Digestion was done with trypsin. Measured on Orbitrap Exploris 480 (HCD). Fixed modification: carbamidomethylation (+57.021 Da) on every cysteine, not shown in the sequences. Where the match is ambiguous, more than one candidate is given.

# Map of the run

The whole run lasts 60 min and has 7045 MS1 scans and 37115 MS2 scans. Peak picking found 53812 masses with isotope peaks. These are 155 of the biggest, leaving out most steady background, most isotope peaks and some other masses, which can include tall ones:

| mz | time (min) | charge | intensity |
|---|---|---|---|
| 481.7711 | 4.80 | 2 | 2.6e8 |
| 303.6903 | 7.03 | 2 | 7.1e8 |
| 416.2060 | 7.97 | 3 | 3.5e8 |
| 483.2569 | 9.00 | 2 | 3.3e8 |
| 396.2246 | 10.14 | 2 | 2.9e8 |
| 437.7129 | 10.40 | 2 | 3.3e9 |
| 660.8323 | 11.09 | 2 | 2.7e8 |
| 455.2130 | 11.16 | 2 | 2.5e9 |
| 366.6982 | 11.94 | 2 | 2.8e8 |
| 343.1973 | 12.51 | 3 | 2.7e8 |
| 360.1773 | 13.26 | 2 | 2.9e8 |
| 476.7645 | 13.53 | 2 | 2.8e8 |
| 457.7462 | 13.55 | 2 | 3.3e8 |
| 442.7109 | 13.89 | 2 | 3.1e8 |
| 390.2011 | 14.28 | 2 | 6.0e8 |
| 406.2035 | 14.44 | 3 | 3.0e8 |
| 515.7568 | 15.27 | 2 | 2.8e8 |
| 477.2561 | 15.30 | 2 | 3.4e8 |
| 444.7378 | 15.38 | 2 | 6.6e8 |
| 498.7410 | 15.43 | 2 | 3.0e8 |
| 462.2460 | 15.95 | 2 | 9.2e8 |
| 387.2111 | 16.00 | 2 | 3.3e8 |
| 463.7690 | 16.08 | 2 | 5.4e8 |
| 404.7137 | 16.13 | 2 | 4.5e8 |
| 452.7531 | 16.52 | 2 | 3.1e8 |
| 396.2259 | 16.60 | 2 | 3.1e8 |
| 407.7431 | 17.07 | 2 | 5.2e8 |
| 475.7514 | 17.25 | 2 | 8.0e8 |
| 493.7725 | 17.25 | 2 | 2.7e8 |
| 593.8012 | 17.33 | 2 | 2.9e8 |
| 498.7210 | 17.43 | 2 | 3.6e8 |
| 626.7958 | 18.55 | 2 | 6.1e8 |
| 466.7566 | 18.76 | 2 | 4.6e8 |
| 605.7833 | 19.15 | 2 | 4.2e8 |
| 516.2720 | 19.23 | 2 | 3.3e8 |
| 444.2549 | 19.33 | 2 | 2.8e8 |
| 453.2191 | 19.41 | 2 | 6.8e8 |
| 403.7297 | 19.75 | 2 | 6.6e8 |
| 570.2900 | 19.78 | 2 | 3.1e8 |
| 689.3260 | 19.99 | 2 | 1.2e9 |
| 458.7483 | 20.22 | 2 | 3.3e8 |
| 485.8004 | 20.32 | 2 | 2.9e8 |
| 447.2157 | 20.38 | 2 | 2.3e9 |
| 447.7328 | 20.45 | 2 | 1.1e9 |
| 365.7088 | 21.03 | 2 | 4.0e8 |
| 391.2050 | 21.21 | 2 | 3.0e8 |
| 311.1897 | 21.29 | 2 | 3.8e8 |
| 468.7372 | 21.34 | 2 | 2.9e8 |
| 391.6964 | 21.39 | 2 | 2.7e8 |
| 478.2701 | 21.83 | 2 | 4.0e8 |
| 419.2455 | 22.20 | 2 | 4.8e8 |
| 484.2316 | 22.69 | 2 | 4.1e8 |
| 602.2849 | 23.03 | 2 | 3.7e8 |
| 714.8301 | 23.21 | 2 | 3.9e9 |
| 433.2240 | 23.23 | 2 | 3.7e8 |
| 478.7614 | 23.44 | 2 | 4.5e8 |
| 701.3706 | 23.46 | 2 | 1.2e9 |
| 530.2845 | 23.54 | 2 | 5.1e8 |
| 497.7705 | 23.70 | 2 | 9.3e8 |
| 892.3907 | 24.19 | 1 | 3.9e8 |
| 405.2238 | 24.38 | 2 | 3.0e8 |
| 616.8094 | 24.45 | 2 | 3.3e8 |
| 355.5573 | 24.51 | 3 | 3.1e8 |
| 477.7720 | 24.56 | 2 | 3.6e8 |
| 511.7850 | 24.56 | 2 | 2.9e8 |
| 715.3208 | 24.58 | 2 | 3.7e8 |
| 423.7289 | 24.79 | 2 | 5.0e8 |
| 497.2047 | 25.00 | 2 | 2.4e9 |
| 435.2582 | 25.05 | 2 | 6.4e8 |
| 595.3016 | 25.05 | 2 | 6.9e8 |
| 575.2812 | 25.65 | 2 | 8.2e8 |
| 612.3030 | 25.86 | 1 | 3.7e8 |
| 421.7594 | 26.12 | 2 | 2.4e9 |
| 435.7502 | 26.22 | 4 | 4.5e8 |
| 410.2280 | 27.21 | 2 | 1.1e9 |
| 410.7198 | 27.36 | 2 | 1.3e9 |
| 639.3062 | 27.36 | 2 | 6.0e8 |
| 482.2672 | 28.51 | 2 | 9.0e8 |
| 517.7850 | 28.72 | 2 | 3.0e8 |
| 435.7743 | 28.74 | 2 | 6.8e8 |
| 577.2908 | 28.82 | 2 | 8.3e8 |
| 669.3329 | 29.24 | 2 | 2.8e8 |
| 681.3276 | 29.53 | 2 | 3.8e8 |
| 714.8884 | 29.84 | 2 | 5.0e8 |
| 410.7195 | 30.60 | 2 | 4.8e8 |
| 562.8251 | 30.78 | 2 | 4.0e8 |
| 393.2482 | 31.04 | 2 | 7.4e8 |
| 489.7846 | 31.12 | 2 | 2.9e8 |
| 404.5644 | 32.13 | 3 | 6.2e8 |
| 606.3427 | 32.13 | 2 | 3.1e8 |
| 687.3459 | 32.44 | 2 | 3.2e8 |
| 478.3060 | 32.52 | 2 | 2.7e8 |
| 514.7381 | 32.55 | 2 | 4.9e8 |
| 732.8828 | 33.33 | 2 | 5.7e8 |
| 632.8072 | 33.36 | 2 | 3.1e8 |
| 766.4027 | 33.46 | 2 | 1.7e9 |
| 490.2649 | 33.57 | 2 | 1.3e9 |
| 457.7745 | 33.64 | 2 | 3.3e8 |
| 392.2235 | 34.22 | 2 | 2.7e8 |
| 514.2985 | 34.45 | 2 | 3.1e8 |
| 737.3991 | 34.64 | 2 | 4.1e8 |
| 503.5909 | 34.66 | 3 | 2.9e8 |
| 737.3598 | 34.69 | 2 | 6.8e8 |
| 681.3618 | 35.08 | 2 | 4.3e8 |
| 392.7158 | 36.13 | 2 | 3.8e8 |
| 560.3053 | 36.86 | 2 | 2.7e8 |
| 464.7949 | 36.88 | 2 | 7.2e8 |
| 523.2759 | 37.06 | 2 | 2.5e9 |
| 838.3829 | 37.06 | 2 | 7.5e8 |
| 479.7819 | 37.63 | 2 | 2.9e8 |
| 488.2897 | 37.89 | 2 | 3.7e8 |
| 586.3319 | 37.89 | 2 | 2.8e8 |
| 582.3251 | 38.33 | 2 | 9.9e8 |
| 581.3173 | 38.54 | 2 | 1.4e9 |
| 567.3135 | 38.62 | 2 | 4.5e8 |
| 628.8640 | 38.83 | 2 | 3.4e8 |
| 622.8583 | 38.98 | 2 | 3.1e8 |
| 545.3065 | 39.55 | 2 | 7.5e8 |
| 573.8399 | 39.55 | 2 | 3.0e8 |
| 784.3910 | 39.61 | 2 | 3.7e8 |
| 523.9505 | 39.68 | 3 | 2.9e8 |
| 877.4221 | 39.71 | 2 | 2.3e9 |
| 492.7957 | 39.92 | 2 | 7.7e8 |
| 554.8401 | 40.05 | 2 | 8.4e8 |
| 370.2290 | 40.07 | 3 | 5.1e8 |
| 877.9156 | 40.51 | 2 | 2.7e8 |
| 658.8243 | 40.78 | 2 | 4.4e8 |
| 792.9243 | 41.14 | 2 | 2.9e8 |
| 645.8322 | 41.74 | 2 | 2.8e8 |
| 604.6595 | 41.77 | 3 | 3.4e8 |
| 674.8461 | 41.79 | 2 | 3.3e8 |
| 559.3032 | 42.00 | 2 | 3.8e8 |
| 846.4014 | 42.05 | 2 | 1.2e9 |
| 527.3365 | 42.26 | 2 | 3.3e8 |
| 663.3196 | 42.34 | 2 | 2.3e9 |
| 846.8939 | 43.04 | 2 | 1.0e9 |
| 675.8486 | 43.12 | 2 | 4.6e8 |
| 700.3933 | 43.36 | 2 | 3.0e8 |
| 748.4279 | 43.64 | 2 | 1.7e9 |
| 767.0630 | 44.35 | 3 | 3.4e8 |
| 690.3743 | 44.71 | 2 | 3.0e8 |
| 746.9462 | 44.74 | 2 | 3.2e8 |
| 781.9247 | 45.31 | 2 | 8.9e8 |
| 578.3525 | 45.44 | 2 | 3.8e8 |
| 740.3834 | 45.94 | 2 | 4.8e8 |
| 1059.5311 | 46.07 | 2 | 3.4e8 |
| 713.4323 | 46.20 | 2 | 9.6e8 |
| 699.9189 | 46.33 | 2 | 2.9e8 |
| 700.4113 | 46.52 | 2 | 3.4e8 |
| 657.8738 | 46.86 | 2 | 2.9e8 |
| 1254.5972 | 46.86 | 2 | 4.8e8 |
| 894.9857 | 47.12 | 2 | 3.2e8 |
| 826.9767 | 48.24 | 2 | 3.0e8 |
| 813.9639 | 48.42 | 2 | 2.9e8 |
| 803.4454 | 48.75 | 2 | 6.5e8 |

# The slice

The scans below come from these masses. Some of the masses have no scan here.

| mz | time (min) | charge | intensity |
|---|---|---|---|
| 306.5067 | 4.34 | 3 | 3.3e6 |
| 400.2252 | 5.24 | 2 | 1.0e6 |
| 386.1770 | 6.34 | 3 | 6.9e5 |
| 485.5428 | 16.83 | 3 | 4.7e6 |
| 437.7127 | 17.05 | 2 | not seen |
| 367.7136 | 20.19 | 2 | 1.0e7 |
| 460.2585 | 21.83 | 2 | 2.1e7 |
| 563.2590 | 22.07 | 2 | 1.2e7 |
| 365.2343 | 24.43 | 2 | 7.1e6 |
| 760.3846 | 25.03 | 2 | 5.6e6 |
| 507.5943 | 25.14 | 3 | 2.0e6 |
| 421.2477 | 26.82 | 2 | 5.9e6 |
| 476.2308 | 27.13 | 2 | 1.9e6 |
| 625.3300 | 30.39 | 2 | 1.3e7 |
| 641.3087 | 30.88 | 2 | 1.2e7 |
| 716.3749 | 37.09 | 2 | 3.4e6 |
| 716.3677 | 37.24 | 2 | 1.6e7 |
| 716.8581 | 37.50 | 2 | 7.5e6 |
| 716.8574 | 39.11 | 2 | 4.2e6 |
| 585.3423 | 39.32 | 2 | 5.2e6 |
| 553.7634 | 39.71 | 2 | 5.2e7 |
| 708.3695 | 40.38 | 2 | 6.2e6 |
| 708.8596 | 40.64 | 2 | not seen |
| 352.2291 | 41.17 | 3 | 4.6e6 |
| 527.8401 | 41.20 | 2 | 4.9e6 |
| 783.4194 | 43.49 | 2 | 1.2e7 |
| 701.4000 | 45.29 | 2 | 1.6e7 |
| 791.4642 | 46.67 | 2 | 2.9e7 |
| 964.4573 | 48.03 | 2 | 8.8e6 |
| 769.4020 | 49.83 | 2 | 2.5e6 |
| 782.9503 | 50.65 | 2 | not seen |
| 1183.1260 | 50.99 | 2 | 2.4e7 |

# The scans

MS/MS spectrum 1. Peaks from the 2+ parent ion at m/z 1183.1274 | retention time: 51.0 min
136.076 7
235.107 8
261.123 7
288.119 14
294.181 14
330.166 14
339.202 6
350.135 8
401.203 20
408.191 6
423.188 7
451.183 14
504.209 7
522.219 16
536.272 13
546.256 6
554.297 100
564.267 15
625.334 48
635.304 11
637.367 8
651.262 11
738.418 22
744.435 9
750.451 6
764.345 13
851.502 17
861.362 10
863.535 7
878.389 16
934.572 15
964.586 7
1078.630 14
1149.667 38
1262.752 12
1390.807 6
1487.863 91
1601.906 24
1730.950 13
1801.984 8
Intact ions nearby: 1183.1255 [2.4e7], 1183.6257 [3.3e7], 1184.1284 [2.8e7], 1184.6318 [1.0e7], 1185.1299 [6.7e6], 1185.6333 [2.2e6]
Putative IDs: {"ITDAYAENPQIANLLLAPYFK": "99%"}
Annotation: 136.076 -> imm. Y | 235.107 -> internal AY | 261.123 -> internal PY | 288.119 -> internal TDA | 294.181 -> y2+ | 330.166 -> b3+ | 339.202 -> internal PQI | 350.135 -> internal DAY | 401.203 -> b4+ | 408.191 -> internal PYF | 451.183 -> internal TDAY | 536.272 -> a5+ | 546.256 -> b5-H2O+ | 554.297 -> y4+ | 564.267 -> b5+ | 625.334 -> y5+ | 635.304 -> b6+ | 637.367 -> internal PQIANL | 738.418 -> y6+ | 744.435 -> y13++ | 764.345 -> b7+ | 851.502 -> y7+ | 861.362 -> b8-NH3+ | 878.389 -> b8+ | 964.586 -> y8+ | 1078.630 -> y9+ | 1149.667 -> y10+ | 1262.752 -> y11+ | 1390.807 -> y12+ | 1487.863 -> y13+ | 1601.906 -> y14+ | 1730.950 -> y15+ | 1801.984 -> y16+

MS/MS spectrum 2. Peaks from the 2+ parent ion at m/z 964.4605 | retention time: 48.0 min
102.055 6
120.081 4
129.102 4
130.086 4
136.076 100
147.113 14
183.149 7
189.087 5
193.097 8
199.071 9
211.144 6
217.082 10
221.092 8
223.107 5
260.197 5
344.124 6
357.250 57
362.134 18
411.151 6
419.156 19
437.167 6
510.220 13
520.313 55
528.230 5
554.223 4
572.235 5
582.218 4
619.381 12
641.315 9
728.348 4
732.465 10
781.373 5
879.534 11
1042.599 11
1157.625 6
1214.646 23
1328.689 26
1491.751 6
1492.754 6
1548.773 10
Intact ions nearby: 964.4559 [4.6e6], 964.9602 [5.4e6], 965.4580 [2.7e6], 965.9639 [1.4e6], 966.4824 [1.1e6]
Putative IDs: {"ESYGYNGDYFLVYPIK": "99%"}
Annotation: 102.055 -> a1+ | 120.081 -> imm. F | 129.102 -> y1-H2O+ | 130.086 -> y1-NH3+ | 136.076 -> imm. Y | 147.113 -> y1+ | 183.149 -> internal PI-CO | 189.087 -> a2+ | 193.097 -> internal YG-CO | 199.071 -> b2-H2O+ | 211.144 -> internal PI | 217.082 -> b2+ | 221.092 -> internal YG | 260.197 -> y2+ | 357.250 -> y3+ | 362.134 -> b3-H2O+ | 419.156 -> b4-H2O+ | 437.167 -> b4+ | 520.313 -> y4+ | 582.218 -> b5-H2O+ | 619.381 -> y5+ | 732.465 -> y6+ | 879.534 -> y7+ | 1042.599 -> y8+ | 1157.625 -> y9+ | 1214.646 -> y10+ | 1328.689 -> y11+ | 1491.751 -> y12+ | 1492.754 -> y12+ M+1 | 1548.773 -> y13+

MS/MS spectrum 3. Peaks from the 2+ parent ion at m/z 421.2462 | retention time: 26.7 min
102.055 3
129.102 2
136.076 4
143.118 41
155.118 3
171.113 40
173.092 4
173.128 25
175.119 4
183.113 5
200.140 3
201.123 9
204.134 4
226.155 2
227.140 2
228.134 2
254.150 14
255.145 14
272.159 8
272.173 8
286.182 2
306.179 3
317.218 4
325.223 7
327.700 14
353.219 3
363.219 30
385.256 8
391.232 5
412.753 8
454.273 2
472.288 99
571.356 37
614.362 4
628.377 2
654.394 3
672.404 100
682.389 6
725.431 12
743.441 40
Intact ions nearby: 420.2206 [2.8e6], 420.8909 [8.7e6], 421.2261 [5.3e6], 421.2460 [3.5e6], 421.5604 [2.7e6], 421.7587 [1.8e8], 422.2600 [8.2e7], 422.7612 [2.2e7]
Putative IDs: {"NLSAALPR": "90%"}
Annotation: 175.119 -> y1+ | 200.140 -> a2+ | 228.134 -> b2+ | 255.145 -> y2-NH3+ | 272.173 -> y2+ | 385.256 -> y3+ | 614.362 -> y6+

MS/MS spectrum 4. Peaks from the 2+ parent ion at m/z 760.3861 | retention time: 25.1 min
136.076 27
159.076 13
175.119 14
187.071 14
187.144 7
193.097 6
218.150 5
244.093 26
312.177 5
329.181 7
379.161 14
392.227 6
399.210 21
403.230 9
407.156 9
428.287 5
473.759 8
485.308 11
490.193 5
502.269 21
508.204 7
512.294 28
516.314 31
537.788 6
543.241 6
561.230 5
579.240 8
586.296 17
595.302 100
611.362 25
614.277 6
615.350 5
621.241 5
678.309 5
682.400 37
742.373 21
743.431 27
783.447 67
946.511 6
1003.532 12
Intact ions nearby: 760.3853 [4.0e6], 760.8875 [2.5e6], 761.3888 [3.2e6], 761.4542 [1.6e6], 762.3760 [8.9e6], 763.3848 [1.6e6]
Putative IDs: {"MAKDAGYTAVISHR": "99%"}
Annotation: 136.076 -> imm. Y | 159.076 -> internal DA-CO | 175.119 -> y1+ | 187.071 -> internal DA | 244.093 -> internal DAG | 312.177 -> y2+ | 392.227 -> y7++ | 399.210 -> y3+ | 407.156 -> internal DAGY | 473.759 -> y8++ | 502.269 -> y9++ | 512.294 -> y4+ | 537.788 -> y10++ | 586.296 -> y11-H2O++ | 595.302 -> y11++ | 611.362 -> y5+ | 682.400 -> y6+ | 783.447 -> y7+ | 946.511 -> y8+ | 1003.532 -> y9+

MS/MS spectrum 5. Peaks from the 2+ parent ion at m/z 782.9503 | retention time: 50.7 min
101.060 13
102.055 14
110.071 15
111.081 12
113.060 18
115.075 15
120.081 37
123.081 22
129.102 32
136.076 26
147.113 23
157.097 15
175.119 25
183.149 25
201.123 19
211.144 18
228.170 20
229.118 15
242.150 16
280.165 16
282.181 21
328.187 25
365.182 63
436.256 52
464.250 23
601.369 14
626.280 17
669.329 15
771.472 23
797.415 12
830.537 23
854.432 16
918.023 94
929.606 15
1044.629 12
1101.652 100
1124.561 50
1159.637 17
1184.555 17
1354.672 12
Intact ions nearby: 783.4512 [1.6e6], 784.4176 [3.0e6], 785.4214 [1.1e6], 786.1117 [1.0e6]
Putative IDs: {"(pyro)-QPVGVGDVTSGLLLVK": "90%"}
Annotation: 129.102 -> y1-H2O+ | 147.113 -> y1+ | 228.170 -> y2-H2O+ | 280.165 -> a3+ | 365.182 -> b4+ | 436.256 -> a5+ | 464.250 -> b5+ | 830.537 -> y8+ | 929.606 -> y9+ | 1044.629 -> y10+ | 1101.652 -> y11+

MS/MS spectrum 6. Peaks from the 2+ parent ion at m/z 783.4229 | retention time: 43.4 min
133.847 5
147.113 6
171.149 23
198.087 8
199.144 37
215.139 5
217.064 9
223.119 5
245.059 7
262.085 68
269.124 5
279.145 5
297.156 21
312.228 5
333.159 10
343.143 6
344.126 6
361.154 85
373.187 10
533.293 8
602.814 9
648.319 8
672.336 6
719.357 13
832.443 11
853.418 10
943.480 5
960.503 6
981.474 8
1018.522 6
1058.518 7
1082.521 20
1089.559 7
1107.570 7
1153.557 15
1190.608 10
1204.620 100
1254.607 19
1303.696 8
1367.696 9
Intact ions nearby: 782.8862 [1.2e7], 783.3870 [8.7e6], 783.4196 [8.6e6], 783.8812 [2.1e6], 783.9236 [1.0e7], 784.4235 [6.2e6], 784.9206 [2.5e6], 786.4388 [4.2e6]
Putative IDs: {"VVITATQMLDSM(ox)IK": "45%", "VVITATQM(ox)LDSMIK": "45%"}
Annotation (first sequence): 147.113 -> y1+ | 171.149 -> a2+ | 199.144 -> b2+ | 312.228 -> b3+ | 853.418 -> y7+ | 981.474 -> y8+ | 1018.522 -> y9-CH4SO+ | 1082.521 -> y9+ | 1089.559 -> y10-CH4SO+ | 1153.557 -> y10+ | 1190.608 -> y11-CH4SO+ | 1254.607 -> y11+ | 1367.696 -> y12+
Probable second peptide in the scan: M(ox)NVPFQLADSALDK (2+), giving 262.085 -> b2+ | 361.154 -> b3+ | 533.293 -> y5+ | 648.319 -> y6+ | 719.357 -> y7+ | 832.443 -> y8+ | 960.503 -> y9+ | 1107.570 -> y10+ | 1204.620 -> y11+ | 1303.696 -> y12+

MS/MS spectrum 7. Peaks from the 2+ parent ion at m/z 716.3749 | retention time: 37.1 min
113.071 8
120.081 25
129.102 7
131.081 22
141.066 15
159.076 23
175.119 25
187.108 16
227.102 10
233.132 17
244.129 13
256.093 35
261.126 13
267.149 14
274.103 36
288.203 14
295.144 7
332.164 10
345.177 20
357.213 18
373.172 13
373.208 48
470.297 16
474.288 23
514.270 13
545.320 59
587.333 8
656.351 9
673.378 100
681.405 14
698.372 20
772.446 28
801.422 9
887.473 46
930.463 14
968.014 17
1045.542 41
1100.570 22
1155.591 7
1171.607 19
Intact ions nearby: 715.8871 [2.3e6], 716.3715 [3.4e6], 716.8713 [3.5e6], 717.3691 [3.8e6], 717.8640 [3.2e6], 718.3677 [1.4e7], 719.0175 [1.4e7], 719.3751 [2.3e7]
Putative IDs: {"M(ox)LAGLEDVNGGAIR": "90%"}
Annotation: 175.119 -> y1+ | 233.132 -> a2+ | 261.126 -> b2+ | 288.203 -> y2+ | 332.164 -> b3+ | 801.422 -> y8+ | 930.463 -> y9+ | 1100.570 -> y11+ | 1171.607 -> y12+

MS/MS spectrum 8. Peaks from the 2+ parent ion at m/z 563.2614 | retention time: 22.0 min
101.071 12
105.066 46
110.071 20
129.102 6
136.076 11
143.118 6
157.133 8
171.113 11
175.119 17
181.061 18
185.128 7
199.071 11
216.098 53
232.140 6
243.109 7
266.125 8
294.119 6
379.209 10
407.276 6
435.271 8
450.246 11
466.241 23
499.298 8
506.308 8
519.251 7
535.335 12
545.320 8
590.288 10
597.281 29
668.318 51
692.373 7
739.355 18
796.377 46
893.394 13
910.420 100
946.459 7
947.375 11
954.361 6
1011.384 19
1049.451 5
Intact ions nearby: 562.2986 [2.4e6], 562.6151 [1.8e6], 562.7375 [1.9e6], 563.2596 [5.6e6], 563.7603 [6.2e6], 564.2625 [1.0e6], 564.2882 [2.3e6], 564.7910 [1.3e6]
Putative IDs: {"SQNGAAMSFGR": "99%"}
Annotation: 101.071 -> imm. Q | 175.119 -> y1+ | 199.071 -> b2-NH3+ | 216.098 -> b2+ | 232.140 -> y2+ | 243.109 -> internal QN | 379.209 -> y3+ | 466.241 -> y4+ | 597.281 -> y5+ | 668.318 -> y6+ | 739.355 -> y7+ | 796.377 -> y8+ | 893.394 -> y9-NH3+ | 910.420 -> y9+

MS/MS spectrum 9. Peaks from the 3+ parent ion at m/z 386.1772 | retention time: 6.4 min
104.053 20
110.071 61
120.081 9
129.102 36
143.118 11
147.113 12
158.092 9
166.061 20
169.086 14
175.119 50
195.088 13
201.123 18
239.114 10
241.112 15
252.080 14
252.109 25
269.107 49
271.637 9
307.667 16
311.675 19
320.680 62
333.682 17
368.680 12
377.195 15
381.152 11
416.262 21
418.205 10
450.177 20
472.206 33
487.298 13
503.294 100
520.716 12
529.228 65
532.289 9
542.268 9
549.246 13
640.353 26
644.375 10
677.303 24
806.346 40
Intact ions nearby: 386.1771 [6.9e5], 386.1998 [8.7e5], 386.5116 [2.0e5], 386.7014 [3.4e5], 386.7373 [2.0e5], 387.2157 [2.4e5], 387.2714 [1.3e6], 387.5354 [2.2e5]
Putative IDs: {"VGGHEQVCDR": "99%"}
Annotation: 110.071 -> imm. H | 129.102 -> a2+ | 158.092 -> y1-NH3+ | 175.119 -> y1+ | 252.109 -> internal GGH | 381.152 -> internal GGHE | 450.177 -> y3+ | 472.206 -> y7++ | 520.716 -> y9-NH3++ | 529.228 -> y9++ | 549.246 -> y4+ | 677.303 -> y5+ | 806.346 -> y6+

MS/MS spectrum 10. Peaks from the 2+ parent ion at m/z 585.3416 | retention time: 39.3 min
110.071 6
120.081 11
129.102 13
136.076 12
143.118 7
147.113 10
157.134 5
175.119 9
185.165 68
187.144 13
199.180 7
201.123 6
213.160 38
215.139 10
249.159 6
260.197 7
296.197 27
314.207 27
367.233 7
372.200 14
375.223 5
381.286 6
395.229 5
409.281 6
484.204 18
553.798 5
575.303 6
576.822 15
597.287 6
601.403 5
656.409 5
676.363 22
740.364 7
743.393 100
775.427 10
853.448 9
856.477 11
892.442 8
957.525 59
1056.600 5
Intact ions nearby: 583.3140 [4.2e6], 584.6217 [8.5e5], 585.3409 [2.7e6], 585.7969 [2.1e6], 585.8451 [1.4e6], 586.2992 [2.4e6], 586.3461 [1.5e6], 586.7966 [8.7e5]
Putative IDs: {"IVTLPAAEDLK": "99%"}
Annotation: 129.102 -> y1-H2O+ | 147.113 -> y1+ | 185.165 -> a2+ | 187.144 -> internal TL-CO | 201.123 -> internal VT | 213.160 -> b2+ | 215.139 -> internal TL | 260.197 -> y2+ | 296.197 -> b3-H2O+ | 314.207 -> b3+ | 372.200 -> y7++ | 375.223 -> y3+ | 409.281 -> b4-H2O+ | 484.204 -> internal PAAED | 575.303 -> y5+ | 597.287 -> internal PAAEDL | 743.393 -> y7+ | 856.477 -> y8+ | 957.525 -> y9+ | 1056.600 -> y10+

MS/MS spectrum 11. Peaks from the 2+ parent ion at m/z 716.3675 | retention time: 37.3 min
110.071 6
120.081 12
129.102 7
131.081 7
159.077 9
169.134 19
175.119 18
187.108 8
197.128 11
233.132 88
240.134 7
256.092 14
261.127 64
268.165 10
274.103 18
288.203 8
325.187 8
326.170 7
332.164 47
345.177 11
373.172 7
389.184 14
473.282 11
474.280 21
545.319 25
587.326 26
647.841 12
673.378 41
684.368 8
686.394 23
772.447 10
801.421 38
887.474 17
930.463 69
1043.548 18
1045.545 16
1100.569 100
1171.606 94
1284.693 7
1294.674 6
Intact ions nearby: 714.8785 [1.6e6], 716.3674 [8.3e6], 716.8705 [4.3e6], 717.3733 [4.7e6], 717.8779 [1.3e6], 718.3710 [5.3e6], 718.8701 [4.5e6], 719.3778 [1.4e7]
The same precursor as scan 7 and at about the same time. Recurring here: scan 7's b2+, b3+, y1+, y2+, y8+, y9+, y11+ and y12+.
Putative IDs: {"M(ox)LAGLEDVNGGAIR": "99%"}
Annotation: 175.119 -> y1+ | 197.128 -> b2-CH4SO+ | 233.132 -> a2+ | 261.127 -> b2+ | 268.165 -> b3-CH4SO+ | 288.203 -> y2+ | 325.187 -> b4-CH4SO+ | 332.164 -> b3+ | 389.184 -> b4+ | 473.282 -> y5+ | 587.326 -> y6+ | 684.368 -> precursor-CH4SO++ | 686.394 -> y7+ | 801.421 -> y8+ | 930.463 -> y9+ | 1043.548 -> y10+ | 1100.569 -> y11+ | 1171.606 -> y12+ | 1284.693 -> y13+

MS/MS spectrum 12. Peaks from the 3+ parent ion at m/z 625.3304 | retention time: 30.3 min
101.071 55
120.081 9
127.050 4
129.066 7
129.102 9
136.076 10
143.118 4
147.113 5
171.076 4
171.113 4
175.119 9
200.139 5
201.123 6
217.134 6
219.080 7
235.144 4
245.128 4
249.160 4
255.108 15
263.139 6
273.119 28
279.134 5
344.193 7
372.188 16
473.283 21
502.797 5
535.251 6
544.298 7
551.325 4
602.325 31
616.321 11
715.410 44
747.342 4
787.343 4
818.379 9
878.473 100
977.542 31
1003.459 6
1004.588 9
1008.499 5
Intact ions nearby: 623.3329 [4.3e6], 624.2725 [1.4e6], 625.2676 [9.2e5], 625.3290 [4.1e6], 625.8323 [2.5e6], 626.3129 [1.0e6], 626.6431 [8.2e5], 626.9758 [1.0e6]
Putative IDs: unknown

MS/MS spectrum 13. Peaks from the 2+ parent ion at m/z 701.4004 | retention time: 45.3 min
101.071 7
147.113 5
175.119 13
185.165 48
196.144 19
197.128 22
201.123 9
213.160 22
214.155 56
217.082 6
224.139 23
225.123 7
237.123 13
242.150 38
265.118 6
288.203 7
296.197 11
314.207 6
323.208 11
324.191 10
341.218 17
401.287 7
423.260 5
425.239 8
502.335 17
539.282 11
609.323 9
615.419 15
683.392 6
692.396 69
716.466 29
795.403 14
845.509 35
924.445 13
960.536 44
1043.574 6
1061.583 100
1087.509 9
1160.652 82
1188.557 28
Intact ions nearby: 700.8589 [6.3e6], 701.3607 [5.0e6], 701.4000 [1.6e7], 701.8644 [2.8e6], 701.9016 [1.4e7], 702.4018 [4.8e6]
Putative IDs: {"QLVTDETLTLLR": "99%"}
Annotation: 101.071 -> a1+ | 175.119 -> y1+ | 201.123 -> internal VT | 214.155 -> a2+ | 217.082 -> internal TD | 224.139 -> b2-H2O+ | 225.123 -> b2-NH3+ | 242.150 -> b2+ | 288.203 -> y2+ | 323.208 -> b3-H2O+ | 324.191 -> b3-NH3+ | 341.218 -> b3+ | 401.287 -> y3+ | 423.260 -> y7++ | 425.239 -> b4-NH3+ | 502.335 -> y4+ | 539.282 -> b5-H2O+ | 615.419 -> y5+ | 692.396 -> precursor-H2O++ | 716.466 -> y6+ | 845.509 -> y7+ | 960.536 -> y8+ | 1043.574 -> y9-H2O+ | 1061.583 -> y9+ | 1160.652 -> y10+
Probable second peptide in the scan: IVTYEWGEYLK (2+), giving 147.113 -> y1+ | 213.160 -> b2+ | 314.207 -> b3+ | 609.323 -> y5+ | 795.403 -> y6+ | 924.445 -> y7+ | 1087.509 -> y8+ | 1188.557 -> y9+

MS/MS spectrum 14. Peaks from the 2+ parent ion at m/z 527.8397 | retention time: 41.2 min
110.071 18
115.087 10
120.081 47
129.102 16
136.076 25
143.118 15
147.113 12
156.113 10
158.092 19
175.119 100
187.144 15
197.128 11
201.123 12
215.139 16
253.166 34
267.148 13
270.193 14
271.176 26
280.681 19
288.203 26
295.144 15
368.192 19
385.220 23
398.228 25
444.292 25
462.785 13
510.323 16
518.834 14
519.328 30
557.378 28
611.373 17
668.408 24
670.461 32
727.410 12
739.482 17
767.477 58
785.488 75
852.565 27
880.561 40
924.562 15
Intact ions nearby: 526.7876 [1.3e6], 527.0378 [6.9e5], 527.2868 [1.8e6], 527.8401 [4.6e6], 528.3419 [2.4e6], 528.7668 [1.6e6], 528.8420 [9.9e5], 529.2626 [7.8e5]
Putative IDs: {"LRDILGVLR": "99%"}
Annotation: 158.092 -> y1-NH3+ | 175.119 -> y1+ | 253.166 -> b2-NH3+ | 270.193 -> b2+ | 271.176 -> y2-NH3+ | 288.203 -> y2+ | 368.192 -> b3-NH3+ | 385.220 -> b3+ | 444.292 -> y4+ | 462.785 -> y8-NH3++ | 518.834 -> precursor-H2O++ | 519.328 -> precursor-NH3++ | 557.378 -> y5+ | 668.408 -> b6+ | 670.461 -> y6+ | 739.482 -> a7+ | 767.477 -> b7+ | 785.488 -> y7+ | 852.565 -> a8+ | 880.561 -> b8+ | 924.562 -> y8-NH3+

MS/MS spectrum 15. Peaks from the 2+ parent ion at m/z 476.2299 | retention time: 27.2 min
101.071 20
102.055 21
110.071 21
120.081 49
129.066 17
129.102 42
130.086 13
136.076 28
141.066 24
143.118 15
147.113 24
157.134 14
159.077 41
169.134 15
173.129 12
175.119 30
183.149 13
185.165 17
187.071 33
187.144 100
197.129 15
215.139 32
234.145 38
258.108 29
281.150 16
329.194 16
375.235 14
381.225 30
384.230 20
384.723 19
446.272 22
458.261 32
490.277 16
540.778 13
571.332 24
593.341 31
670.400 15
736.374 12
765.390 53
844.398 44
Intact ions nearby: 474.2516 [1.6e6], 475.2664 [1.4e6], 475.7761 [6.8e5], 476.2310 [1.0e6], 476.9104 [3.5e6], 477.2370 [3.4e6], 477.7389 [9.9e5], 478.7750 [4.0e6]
Putative IDs: {"GEGDFASLR": "99%"}
Annotation: 102.055 -> imm. E | 120.081 -> imm. F | 159.077 -> a2+ | 175.119 -> y1+ | 187.071 -> b2+ | 375.235 -> y3+ | 446.272 -> y4+ | 593.341 -> y5+ | 765.390 -> y7+

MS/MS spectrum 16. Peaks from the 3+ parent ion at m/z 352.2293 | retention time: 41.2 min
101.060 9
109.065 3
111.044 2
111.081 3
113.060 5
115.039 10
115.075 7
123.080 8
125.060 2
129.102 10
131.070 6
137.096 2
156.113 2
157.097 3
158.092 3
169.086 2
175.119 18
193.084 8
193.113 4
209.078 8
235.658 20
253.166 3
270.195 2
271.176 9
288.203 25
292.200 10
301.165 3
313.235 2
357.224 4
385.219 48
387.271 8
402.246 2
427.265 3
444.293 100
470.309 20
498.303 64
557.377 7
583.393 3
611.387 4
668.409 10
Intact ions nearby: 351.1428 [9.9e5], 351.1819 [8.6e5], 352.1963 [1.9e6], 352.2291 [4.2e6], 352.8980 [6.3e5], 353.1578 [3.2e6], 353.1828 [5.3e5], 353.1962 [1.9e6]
The same neutral mass as scan 14, in a different charge state and at about the same time. Recurring here: that scan's b2+, b3+, b6+, y1+, y2+, y4+ and y5+.
Putative IDs: {"LRDILGVLR": "99%"}
Annotation: 129.102 -> internal GV-CO | 157.097 -> internal GV | 158.092 -> y1-NH3+ | 175.119 -> y1+ | 193.113 -> b3++ | 253.166 -> b2-NH3+ | 270.195 -> b2+ | 271.176 -> y2-NH3+ | 288.203 -> y2+ | 357.224 -> a3+ | 385.219 -> b3+ | 387.271 -> y3+ | 427.265 -> y4-NH3+ | 444.293 -> y4+ | 470.309 -> a4+ | 498.303 -> b4+ | 557.377 -> y5+ | 583.393 -> a5+ | 611.387 -> b5+ | 668.409 -> b6+

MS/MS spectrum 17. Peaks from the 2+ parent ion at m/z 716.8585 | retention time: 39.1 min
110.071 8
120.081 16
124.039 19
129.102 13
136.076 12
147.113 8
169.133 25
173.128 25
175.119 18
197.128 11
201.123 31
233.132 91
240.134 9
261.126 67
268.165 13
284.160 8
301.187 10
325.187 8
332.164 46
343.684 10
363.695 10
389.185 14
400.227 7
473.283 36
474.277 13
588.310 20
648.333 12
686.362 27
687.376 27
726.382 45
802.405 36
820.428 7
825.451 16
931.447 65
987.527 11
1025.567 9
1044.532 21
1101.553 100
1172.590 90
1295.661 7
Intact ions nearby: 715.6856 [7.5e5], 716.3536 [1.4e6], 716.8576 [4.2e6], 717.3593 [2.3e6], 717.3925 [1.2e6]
Against scan 7, this peptide measures about 0.97 Da heavier. The peaks in common include scan 7's b2+, b3+ and y1+. Shifted by that mass: scan 7's y8+ to 802.405, y9+ to 931.447, y11+ to 1101.553, y12+ to 1172.590.
Putative IDs: {"M(ox)LAGLEDVN(deam)GGAIR": "99%"}
Annotation: 175.119 -> y1+ | 197.128 -> b2-CH4SO+ | 233.132 -> a2+ | 261.126 -> b2+ | 268.165 -> b3-CH4SO+ | 325.187 -> b4-CH4SO+ | 332.164 -> b3+ | 389.185 -> b4+ | 473.283 -> y5+ | 588.310 -> y6+ | 687.376 -> y7+ | 802.405 -> y8+ | 931.447 -> y9+ | 1044.532 -> y10+ | 1101.553 -> y11+ | 1172.590 -> y12+

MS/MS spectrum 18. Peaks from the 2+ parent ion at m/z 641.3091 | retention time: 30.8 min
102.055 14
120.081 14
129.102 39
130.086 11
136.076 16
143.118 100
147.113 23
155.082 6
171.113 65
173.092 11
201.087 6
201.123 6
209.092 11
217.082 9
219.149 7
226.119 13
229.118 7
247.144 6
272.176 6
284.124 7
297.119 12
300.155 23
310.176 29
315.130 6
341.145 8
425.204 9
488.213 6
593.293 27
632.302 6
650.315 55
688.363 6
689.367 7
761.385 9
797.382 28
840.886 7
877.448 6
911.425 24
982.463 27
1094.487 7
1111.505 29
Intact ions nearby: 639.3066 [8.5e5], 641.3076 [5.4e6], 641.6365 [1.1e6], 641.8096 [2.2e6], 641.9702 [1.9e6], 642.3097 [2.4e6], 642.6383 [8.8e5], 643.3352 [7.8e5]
Putative IDs: {"AVEANFGPAN(deam)YK": "99%"}
Annotation: 102.055 -> imm. E | 120.081 -> imm. F | 129.102 -> y1-H2O+ | 130.086 -> y1-NH3+ | 136.076 -> imm. Y | 143.118 -> a2+ | 147.113 -> y1+ | 155.082 -> internal GP | 171.113 -> b2+ | 173.092 -> internal EA-CO | 201.087 -> internal EA | 201.123 -> internal VE-CO | 226.119 -> internal GPA | 229.118 -> internal VE | 284.124 -> internal PAN(deam) | 297.119 -> internal EAN-H2O | 300.155 -> b3+ | 310.176 -> y2+ | 315.130 -> internal EAN | 341.145 -> internal GPAN(deam) | 425.204 -> y3+ | 593.293 -> y5+ | 632.302 -> b6+ | 650.315 -> y6+ | 797.382 -> y7+ | 911.425 -> y8+ | 982.463 -> y9+ | 1094.487 -> y10-NH3+ | 1111.505 -> y10+

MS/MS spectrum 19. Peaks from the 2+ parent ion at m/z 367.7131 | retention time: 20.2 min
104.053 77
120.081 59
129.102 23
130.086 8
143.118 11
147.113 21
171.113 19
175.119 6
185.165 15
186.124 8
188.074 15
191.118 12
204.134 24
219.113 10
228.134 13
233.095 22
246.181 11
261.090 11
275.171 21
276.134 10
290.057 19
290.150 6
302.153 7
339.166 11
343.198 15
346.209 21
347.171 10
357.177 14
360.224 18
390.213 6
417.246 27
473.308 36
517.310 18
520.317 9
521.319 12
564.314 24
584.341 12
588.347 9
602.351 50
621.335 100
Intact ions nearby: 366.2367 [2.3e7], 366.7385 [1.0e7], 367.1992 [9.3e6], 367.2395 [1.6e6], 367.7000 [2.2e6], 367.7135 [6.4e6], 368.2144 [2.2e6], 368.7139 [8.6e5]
Putative IDs: {"IGFAAAGK": "99%"}
Annotation: 120.081 -> imm. F | 129.102 -> y1-H2O+ | 130.086 -> y1-NH3+ | 143.118 -> a2+ | 147.113 -> y1+ | 171.113 -> b2+ | 186.124 -> y2-H2O+ | 191.118 -> internal FA-CO | 204.134 -> y2+ | 219.113 -> internal FA | 275.171 -> y3+ | 276.134 -> internal GFA | 290.150 -> internal FAA | 346.209 -> y4+ | 347.171 -> internal GFAA | 417.246 -> y5+ | 564.314 -> y6+ | 621.335 -> y7+

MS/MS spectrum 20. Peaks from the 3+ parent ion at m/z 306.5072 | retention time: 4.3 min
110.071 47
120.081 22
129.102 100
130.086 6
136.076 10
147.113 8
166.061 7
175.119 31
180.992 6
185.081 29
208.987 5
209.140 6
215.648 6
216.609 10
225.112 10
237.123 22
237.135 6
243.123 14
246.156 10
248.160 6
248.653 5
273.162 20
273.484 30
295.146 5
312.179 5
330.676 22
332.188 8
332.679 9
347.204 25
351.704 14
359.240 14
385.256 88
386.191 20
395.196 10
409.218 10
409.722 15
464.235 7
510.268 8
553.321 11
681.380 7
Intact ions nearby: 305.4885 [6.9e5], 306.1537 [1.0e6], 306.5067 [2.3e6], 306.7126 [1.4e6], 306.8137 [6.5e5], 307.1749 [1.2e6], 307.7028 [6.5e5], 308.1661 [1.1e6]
Putative IDs: {"VHQGHLAR": "99%"}
Annotation: 110.071 -> imm. H | 175.119 -> y1+ | 209.140 -> a2+ | 237.135 -> b2+ | 246.156 -> y2+ | 248.653 -> y4++ | 273.484 -> y7+++ | 332.679 -> y6-NH3++ | 359.240 -> y3+ | 409.722 -> y7++ | 553.321 -> y5+ | 681.380 -> y6+

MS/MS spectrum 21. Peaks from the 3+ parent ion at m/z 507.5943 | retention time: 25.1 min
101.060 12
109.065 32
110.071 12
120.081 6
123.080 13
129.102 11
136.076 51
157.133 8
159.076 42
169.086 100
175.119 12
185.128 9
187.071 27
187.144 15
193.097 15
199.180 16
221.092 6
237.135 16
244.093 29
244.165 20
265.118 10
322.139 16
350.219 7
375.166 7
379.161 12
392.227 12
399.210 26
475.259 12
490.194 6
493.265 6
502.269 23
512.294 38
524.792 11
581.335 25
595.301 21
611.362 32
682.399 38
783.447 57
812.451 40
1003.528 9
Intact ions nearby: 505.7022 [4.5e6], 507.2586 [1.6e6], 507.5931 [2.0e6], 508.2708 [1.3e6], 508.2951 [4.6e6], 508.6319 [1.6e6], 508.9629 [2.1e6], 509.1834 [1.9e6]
Putative IDs: {"MAKDAGYTAVISHR at M+1": "99%"}
Annotation: 110.071 -> imm. H | 136.076 -> imm. Y | 175.119 -> y1+ | 244.093 -> internal DAG | 322.139 -> internal GYT | 392.227 -> y7++ | 399.210 -> y3+ | 493.265 -> y9-H2O++ | 502.269 -> y9++ | 512.294 -> y4+ | 595.301 -> y11++ | 611.362 -> y5+ | 682.399 -> y6+ | 783.447 -> y7+ | 1003.528 -> y9+

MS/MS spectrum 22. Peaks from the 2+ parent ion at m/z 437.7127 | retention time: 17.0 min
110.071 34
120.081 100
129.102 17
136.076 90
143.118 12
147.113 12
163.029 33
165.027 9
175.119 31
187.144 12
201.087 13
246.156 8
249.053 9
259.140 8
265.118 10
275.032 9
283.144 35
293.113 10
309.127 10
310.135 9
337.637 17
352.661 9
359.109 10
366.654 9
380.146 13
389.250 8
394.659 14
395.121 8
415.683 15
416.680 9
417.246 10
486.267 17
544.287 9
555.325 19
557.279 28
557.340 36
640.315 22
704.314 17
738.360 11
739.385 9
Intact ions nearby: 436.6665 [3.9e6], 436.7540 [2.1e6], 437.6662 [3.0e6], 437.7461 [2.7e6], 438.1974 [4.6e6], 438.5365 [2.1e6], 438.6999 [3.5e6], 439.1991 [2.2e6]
Putative IDs: {"AVM(ox)SSHAR": "99%"}
Annotation: 110.071 -> imm. H | 143.118 -> a2+ | 175.119 -> y1+ | 246.156 -> y2+ | 352.661 -> y6++ | 557.279 -> y5+ | 640.315 -> y6-CH4SO+ | 704.314 -> y6+ | 739.385 -> y7-CH4SO+

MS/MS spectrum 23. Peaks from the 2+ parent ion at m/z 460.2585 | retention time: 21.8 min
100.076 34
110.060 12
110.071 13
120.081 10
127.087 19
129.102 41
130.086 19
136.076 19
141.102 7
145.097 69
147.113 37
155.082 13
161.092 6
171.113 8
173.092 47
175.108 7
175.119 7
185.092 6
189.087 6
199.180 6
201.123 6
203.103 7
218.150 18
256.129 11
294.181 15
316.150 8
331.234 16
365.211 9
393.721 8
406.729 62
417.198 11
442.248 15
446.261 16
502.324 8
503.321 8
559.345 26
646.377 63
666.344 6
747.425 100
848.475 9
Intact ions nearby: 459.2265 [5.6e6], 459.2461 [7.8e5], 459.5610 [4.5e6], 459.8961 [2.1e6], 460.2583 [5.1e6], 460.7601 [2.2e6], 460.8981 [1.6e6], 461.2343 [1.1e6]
Putative IDs: {"ATTSLDLAK": "99%"}
Annotation: 129.102 -> y1-H2O+ | 130.086 -> y1-NH3+ | 145.097 -> a2+ | 147.113 -> y1+ | 155.082 -> b2-H2O+ | 161.092 -> internal TS-CO | 173.092 -> b2+ | 175.108 -> internal TT-CO | 185.092 -> internal TT-H2O | 189.087 -> internal TS | 201.123 -> y2-NH3+ | 203.103 -> internal TT | 218.150 -> y2+ | 256.129 -> b3-H2O+ | 316.150 -> internal SLD | 331.234 -> y3+ | 365.211 -> y7-H2O++ | 417.198 -> internal TSLD | 446.261 -> y4+ | 559.345 -> y5+ | 646.377 -> y6+ | 747.425 -> y7+ | 848.475 -> y8+

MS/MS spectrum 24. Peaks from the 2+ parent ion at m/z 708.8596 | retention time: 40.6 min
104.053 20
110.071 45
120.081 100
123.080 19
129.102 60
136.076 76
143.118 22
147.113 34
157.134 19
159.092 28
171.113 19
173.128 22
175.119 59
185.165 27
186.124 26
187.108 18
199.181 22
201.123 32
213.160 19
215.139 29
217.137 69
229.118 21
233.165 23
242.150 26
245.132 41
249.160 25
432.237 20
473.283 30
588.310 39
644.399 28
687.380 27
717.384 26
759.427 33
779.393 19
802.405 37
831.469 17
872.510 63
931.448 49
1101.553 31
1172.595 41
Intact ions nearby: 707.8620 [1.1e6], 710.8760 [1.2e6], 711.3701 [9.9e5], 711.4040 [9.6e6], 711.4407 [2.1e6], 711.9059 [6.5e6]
Compared with scan 17, the neutral mass is about 16.00 Da lighter. Shared peaks include that scan's y1+, y5+, y6+, y7+, y8+, y9+, y11+ and y12+. Moved by the same mass: that scan's b2+ to 245.132.
Putative IDs: {"MLAGLEDVN(deam)GGAIR": "99%"}
Annotation: 104.053 -> imm. M | 175.119 -> y1+ | 217.137 -> a2+ | 242.150 -> internal LAG | 245.132 -> b2+ | 473.283 -> y5+ | 588.310 -> y6+ | 687.380 -> y7+ | 802.405 -> y8+ | 931.448 -> y9+ | 1101.553 -> y11+ | 1172.595 -> y12+

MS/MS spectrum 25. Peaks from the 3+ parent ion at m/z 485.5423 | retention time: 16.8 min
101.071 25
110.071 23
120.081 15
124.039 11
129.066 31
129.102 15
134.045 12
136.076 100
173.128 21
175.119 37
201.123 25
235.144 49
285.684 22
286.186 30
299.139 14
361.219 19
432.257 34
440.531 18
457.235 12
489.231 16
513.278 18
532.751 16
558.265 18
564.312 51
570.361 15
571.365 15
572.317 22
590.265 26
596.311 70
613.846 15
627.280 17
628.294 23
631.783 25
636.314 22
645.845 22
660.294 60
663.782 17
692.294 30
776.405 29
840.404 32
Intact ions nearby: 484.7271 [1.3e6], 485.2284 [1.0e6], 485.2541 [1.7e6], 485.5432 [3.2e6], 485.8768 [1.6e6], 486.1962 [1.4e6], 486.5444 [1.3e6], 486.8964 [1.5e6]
Putative IDs: {"AGM(ox)DSHGFGM(ox)ASVR": "99%"}
Annotation: 101.071 -> a2+ | 110.071 -> imm. H | 120.081 -> imm. F | 129.066 -> b2+ | 175.119 -> y1+ | 361.219 -> y3+ | 432.257 -> y4+ | 457.235 -> y9-CH4SO++ | 489.231 -> y9++ | 532.751 -> y10++ | 558.265 -> y11-CH4SO++ | 572.317 -> y6-CH4SO+ | 590.265 -> y11++ | 631.783 -> y12-CH4SO++ | 636.314 -> y6+ | 660.294 -> y13-CH4SO++ | 663.782 -> y12++ | 692.294 -> y13++ | 776.405 -> y8-CH4SO+ | 840.404 -> y8+

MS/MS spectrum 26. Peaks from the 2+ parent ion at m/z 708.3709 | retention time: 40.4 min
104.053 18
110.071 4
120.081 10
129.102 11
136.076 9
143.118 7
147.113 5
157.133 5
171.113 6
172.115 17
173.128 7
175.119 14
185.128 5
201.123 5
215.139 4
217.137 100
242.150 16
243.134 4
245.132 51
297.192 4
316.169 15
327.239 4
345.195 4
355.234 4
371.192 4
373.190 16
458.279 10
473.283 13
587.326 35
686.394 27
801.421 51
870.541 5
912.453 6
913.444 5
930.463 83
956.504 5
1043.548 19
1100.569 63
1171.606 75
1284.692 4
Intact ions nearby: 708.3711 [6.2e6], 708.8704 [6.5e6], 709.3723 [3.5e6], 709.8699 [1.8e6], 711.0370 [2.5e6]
Against scan 24, the neutral mass is about 0.98 Da lighter. Recurring here: that scan's b2+, y1+ and y5+. Shifted by that mass: scan 24's y6+ to 587.326, y7+ to 686.394, y8+ to 801.421, y9+ to 930.463, y11+ to 1100.569.
Putative IDs: {"MLAGLEDVNGGAIR": "99%"}
Annotation: 104.053 -> imm. M | 143.118 -> internal GL-CO | 157.133 -> internal LA-CO | 171.113 -> internal GL | 175.119 -> y1+ | 185.128 -> internal LA | 215.139 -> internal LE-CO | 217.137 -> a2+ | 242.150 -> internal LAG | 243.134 -> internal LE | 245.132 -> b2+ | 316.169 -> b3+ | 345.195 -> a4+ | 355.234 -> internal LAGL | 371.192 -> internal AGLE | 373.190 -> b4+ | 473.283 -> y5+ | 587.326 -> y6+ | 686.394 -> y7+ | 801.421 -> y8+ | 912.453 -> y9-H2O+ | 913.444 -> y9-NH3+ | 930.463 -> y9+ | 1043.548 -> y10+ | 1100.569 -> y11+ | 1171.606 -> y12+ | 1284.692 -> y13+

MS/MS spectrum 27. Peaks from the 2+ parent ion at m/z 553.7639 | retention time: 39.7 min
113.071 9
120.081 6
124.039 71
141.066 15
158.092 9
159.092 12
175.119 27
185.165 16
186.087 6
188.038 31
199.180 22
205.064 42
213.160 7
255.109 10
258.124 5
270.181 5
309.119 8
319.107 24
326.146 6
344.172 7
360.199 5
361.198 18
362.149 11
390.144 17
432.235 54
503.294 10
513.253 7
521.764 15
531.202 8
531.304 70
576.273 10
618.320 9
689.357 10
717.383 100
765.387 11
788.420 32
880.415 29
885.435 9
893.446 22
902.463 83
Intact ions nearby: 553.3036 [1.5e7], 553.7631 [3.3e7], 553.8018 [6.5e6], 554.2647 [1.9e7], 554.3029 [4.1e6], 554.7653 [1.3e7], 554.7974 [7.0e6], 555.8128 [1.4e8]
Putative IDs: {"GM(ox)NAWVAWR": "99%"}
Annotation: 141.066 -> b2-CH4SO+ | 158.092 -> y1-NH3+ | 159.092 -> imm. W | 175.119 -> y1+ | 186.087 -> internal NA | 205.064 -> b2+ | 255.109 -> b3-CH4SO+ | 258.124 -> internal AW | 319.107 -> b3+ | 326.146 -> b4-CH4SO+ | 344.172 -> y2-NH3+ | 361.198 -> y2+ | 362.149 -> a4+ | 390.144 -> b4+ | 432.235 -> y3+ | 521.764 -> precursor-CH4SO++ | 531.304 -> y4+ | 717.383 -> y5+ | 788.420 -> y6+ | 885.435 -> y7-NH3+ | 902.463 -> y7+

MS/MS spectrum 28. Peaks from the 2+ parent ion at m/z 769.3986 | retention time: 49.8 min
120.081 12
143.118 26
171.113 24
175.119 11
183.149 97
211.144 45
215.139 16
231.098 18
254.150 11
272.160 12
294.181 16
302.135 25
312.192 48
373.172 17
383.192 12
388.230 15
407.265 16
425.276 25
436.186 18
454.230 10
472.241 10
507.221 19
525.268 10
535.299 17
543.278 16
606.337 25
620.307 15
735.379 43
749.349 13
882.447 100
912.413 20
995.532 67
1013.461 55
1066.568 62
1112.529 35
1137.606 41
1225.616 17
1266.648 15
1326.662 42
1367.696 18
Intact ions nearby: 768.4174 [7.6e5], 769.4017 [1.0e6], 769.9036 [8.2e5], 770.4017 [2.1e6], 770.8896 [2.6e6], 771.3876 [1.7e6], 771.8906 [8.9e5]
Putative IDs: {"AVTEAALFEAFGGVR": "90%"}
Annotation: 120.081 -> imm. F | 143.118 -> a2+ | 171.113 -> b2+ | 175.119 -> y1+ | 231.098 -> internal TE | 254.150 -> b3-H2O+ | 272.160 -> b3+ | 302.135 -> internal TEA | 373.172 -> internal TEAA | 383.192 -> b4-H2O+ | 388.230 -> y4+ | 454.230 -> b5-H2O+ | 472.241 -> b5+ | 525.268 -> b6-H2O+ | 535.299 -> y5+ | 543.278 -> b6+ | 606.337 -> y6+ | 735.379 -> y7+ | 882.447 -> y8+ | 995.532 -> y9+ | 1066.568 -> y10+ | 1137.606 -> y11+ | 1266.648 -> y12+ | 1367.696 -> y13+

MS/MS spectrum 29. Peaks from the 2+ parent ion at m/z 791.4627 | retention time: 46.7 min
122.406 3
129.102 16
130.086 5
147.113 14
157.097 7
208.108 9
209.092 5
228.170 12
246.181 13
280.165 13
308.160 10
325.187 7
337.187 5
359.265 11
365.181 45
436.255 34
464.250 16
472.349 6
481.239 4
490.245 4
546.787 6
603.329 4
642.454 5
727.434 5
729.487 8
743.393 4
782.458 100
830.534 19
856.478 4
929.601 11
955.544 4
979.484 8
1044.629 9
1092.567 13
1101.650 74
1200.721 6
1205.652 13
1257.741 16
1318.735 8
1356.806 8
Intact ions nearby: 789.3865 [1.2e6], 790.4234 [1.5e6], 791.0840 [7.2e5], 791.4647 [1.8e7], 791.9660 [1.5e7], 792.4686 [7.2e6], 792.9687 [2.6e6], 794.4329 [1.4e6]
Compared with scan 5, this peptide measures about 17.02 Da heavier. Recurring here: that scan's y1+, y8+, y9+, y10+ and y11+.
Putative IDs: {"QPVGVGDVTSGLLLVK": "99%"}
Annotation: 129.102 -> y1-H2O+ | 130.086 -> y1-NH3+ | 147.113 -> y1+ | 157.097 -> internal VG | 208.108 -> b2-H2O+ | 209.092 -> b2-NH3+ | 228.170 -> y2-H2O+ | 246.181 -> y2+ | 308.160 -> b3-NH3+ | 325.187 -> b3+ | 359.265 -> y3+ | 365.181 -> b4-NH3+ | 464.250 -> b5-NH3+ | 472.349 -> y4+ | 642.454 -> y6+ | 727.434 -> y15++ | 729.487 -> y7+ | 782.458 -> precursor-H2O++ | 830.534 -> y8+ | 929.601 -> y9+ | 979.484 -> b11-H2O+ | 1044.629 -> y10+ | 1092.567 -> b12-H2O+ | 1101.650 -> y11+ | 1200.721 -> y12+ | 1205.652 -> b13-H2O+ | 1257.741 -> y13+ | 1318.735 -> b14-H2O+ | 1356.806 -> y14+

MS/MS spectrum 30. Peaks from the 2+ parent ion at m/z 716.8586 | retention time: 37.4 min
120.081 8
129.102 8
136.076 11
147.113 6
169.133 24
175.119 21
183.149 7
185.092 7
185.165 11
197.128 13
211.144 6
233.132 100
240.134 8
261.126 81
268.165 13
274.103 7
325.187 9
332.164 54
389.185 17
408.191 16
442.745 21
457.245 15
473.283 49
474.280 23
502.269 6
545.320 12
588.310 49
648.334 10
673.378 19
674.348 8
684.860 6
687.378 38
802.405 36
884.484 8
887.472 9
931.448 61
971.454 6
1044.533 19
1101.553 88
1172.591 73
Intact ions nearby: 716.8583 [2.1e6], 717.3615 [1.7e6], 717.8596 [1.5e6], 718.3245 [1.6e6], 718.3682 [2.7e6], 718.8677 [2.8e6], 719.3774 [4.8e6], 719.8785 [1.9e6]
The same precursor as scan 17, but 2 min earlier. The peaks in common include scan 17's y5+, y6+, y7+, y8+, y9+, y10+, y11+ and y12+.
Putative IDs: {"M(ox)LAGLEDVN(deam)GGAIR": "99%"}
Annotation: 175.119 -> y1+ | 197.128 -> b2-CH4SO+ | 233.132 -> a2+ | 261.126 -> b2+ | 268.165 -> b3-CH4SO+ | 325.187 -> b4-CH4SO+ | 332.164 -> b3+ | 389.185 -> b4+ | 473.283 -> y5+ | 502.269 -> b5+ | 588.310 -> y6+ | 684.860 -> precursor-CH4SO++ | 687.378 -> y7+ | 802.405 -> y8+ | 931.448 -> y9+ | 1044.533 -> y10+ | 1101.553 -> y11+ | 1172.591 -> y12+

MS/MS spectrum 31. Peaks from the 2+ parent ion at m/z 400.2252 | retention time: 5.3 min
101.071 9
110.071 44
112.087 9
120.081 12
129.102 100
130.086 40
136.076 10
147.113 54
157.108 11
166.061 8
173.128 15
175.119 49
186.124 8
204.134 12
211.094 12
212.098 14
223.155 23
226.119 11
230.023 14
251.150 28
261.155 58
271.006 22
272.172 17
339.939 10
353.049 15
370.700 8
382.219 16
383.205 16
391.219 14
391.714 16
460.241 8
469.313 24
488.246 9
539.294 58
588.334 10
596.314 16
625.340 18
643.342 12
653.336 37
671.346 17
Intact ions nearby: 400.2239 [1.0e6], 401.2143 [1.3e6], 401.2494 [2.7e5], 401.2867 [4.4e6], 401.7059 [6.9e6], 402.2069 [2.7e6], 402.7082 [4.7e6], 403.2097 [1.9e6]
Putative IDs: {"RPGIDGGK": "99%"}
Annotation: 112.087 -> imm. R-NH3 | 129.102 -> y1-H2O+ | 130.086 -> y1-NH3+ | 147.113 -> y1+ | 186.124 -> y2-H2O+ | 204.134 -> y2+ | 261.155 -> y3+ | 391.219 -> precursor-H2O++ | 391.714 -> precursor-NH3++ | 539.294 -> b5+ | 596.314 -> b6+ | 625.340 -> a7+ | 643.342 -> y7+ | 653.336 -> b7+

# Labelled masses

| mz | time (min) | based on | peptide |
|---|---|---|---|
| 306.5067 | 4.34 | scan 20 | VHQGHLAR |
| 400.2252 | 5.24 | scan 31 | RPGIDGGK |
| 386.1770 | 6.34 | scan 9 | VGGHEQVCDR |
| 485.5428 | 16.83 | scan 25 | AGM(ox)DSHGFGM(ox)ASVR |
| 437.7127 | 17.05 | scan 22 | AVM(ox)SSHAR |
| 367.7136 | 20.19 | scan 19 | IGFAAAGK |
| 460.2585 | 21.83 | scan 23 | ATTSLDLAK |
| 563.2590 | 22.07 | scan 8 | SQNGAAMSFGR |
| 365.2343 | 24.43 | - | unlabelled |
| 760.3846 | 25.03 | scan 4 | MAKDAGYTAVISHR |
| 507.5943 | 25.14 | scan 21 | MAKDAGYTAVISHR at M+1 |
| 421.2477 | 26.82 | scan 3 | NLSAALPR |
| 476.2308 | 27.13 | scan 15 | GEGDFASLR |
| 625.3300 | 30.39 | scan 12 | unlabelled |
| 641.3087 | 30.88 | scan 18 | AVEANFGPAN(deam)YK |
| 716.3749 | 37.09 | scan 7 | M(ox)LAGLEDVNGGAIR |
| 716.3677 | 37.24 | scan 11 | M(ox)LAGLEDVNGGAIR |
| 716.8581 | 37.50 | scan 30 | M(ox)LAGLEDVN(deam)GGAIR |
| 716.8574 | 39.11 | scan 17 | M(ox)LAGLEDVN(deam)GGAIR |
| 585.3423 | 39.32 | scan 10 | IVTLPAAEDLK |
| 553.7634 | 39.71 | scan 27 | GM(ox)NAWVAWR |
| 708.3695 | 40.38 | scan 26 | MLAGLEDVNGGAIR |
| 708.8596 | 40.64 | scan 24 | MLAGLEDVN(deam)GGAIR |
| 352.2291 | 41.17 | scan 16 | LRDILGVLR |
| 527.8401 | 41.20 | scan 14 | LRDILGVLR |
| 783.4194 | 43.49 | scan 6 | VVITATQMLDSM(ox)IK (site uncertain) |
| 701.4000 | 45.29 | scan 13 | QLVTDETLTLLR |
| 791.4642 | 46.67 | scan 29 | QPVGVGDVTSGLLLVK |
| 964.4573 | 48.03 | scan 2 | ESYGYNGDYFLVYPIK |
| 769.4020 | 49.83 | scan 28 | AVTEAALFEAFGGVR |
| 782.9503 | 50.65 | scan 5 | (pyro)-QPVGVGDVTSGLLLVK |
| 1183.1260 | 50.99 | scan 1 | ITDAYAENPQIANLLLAPYFK |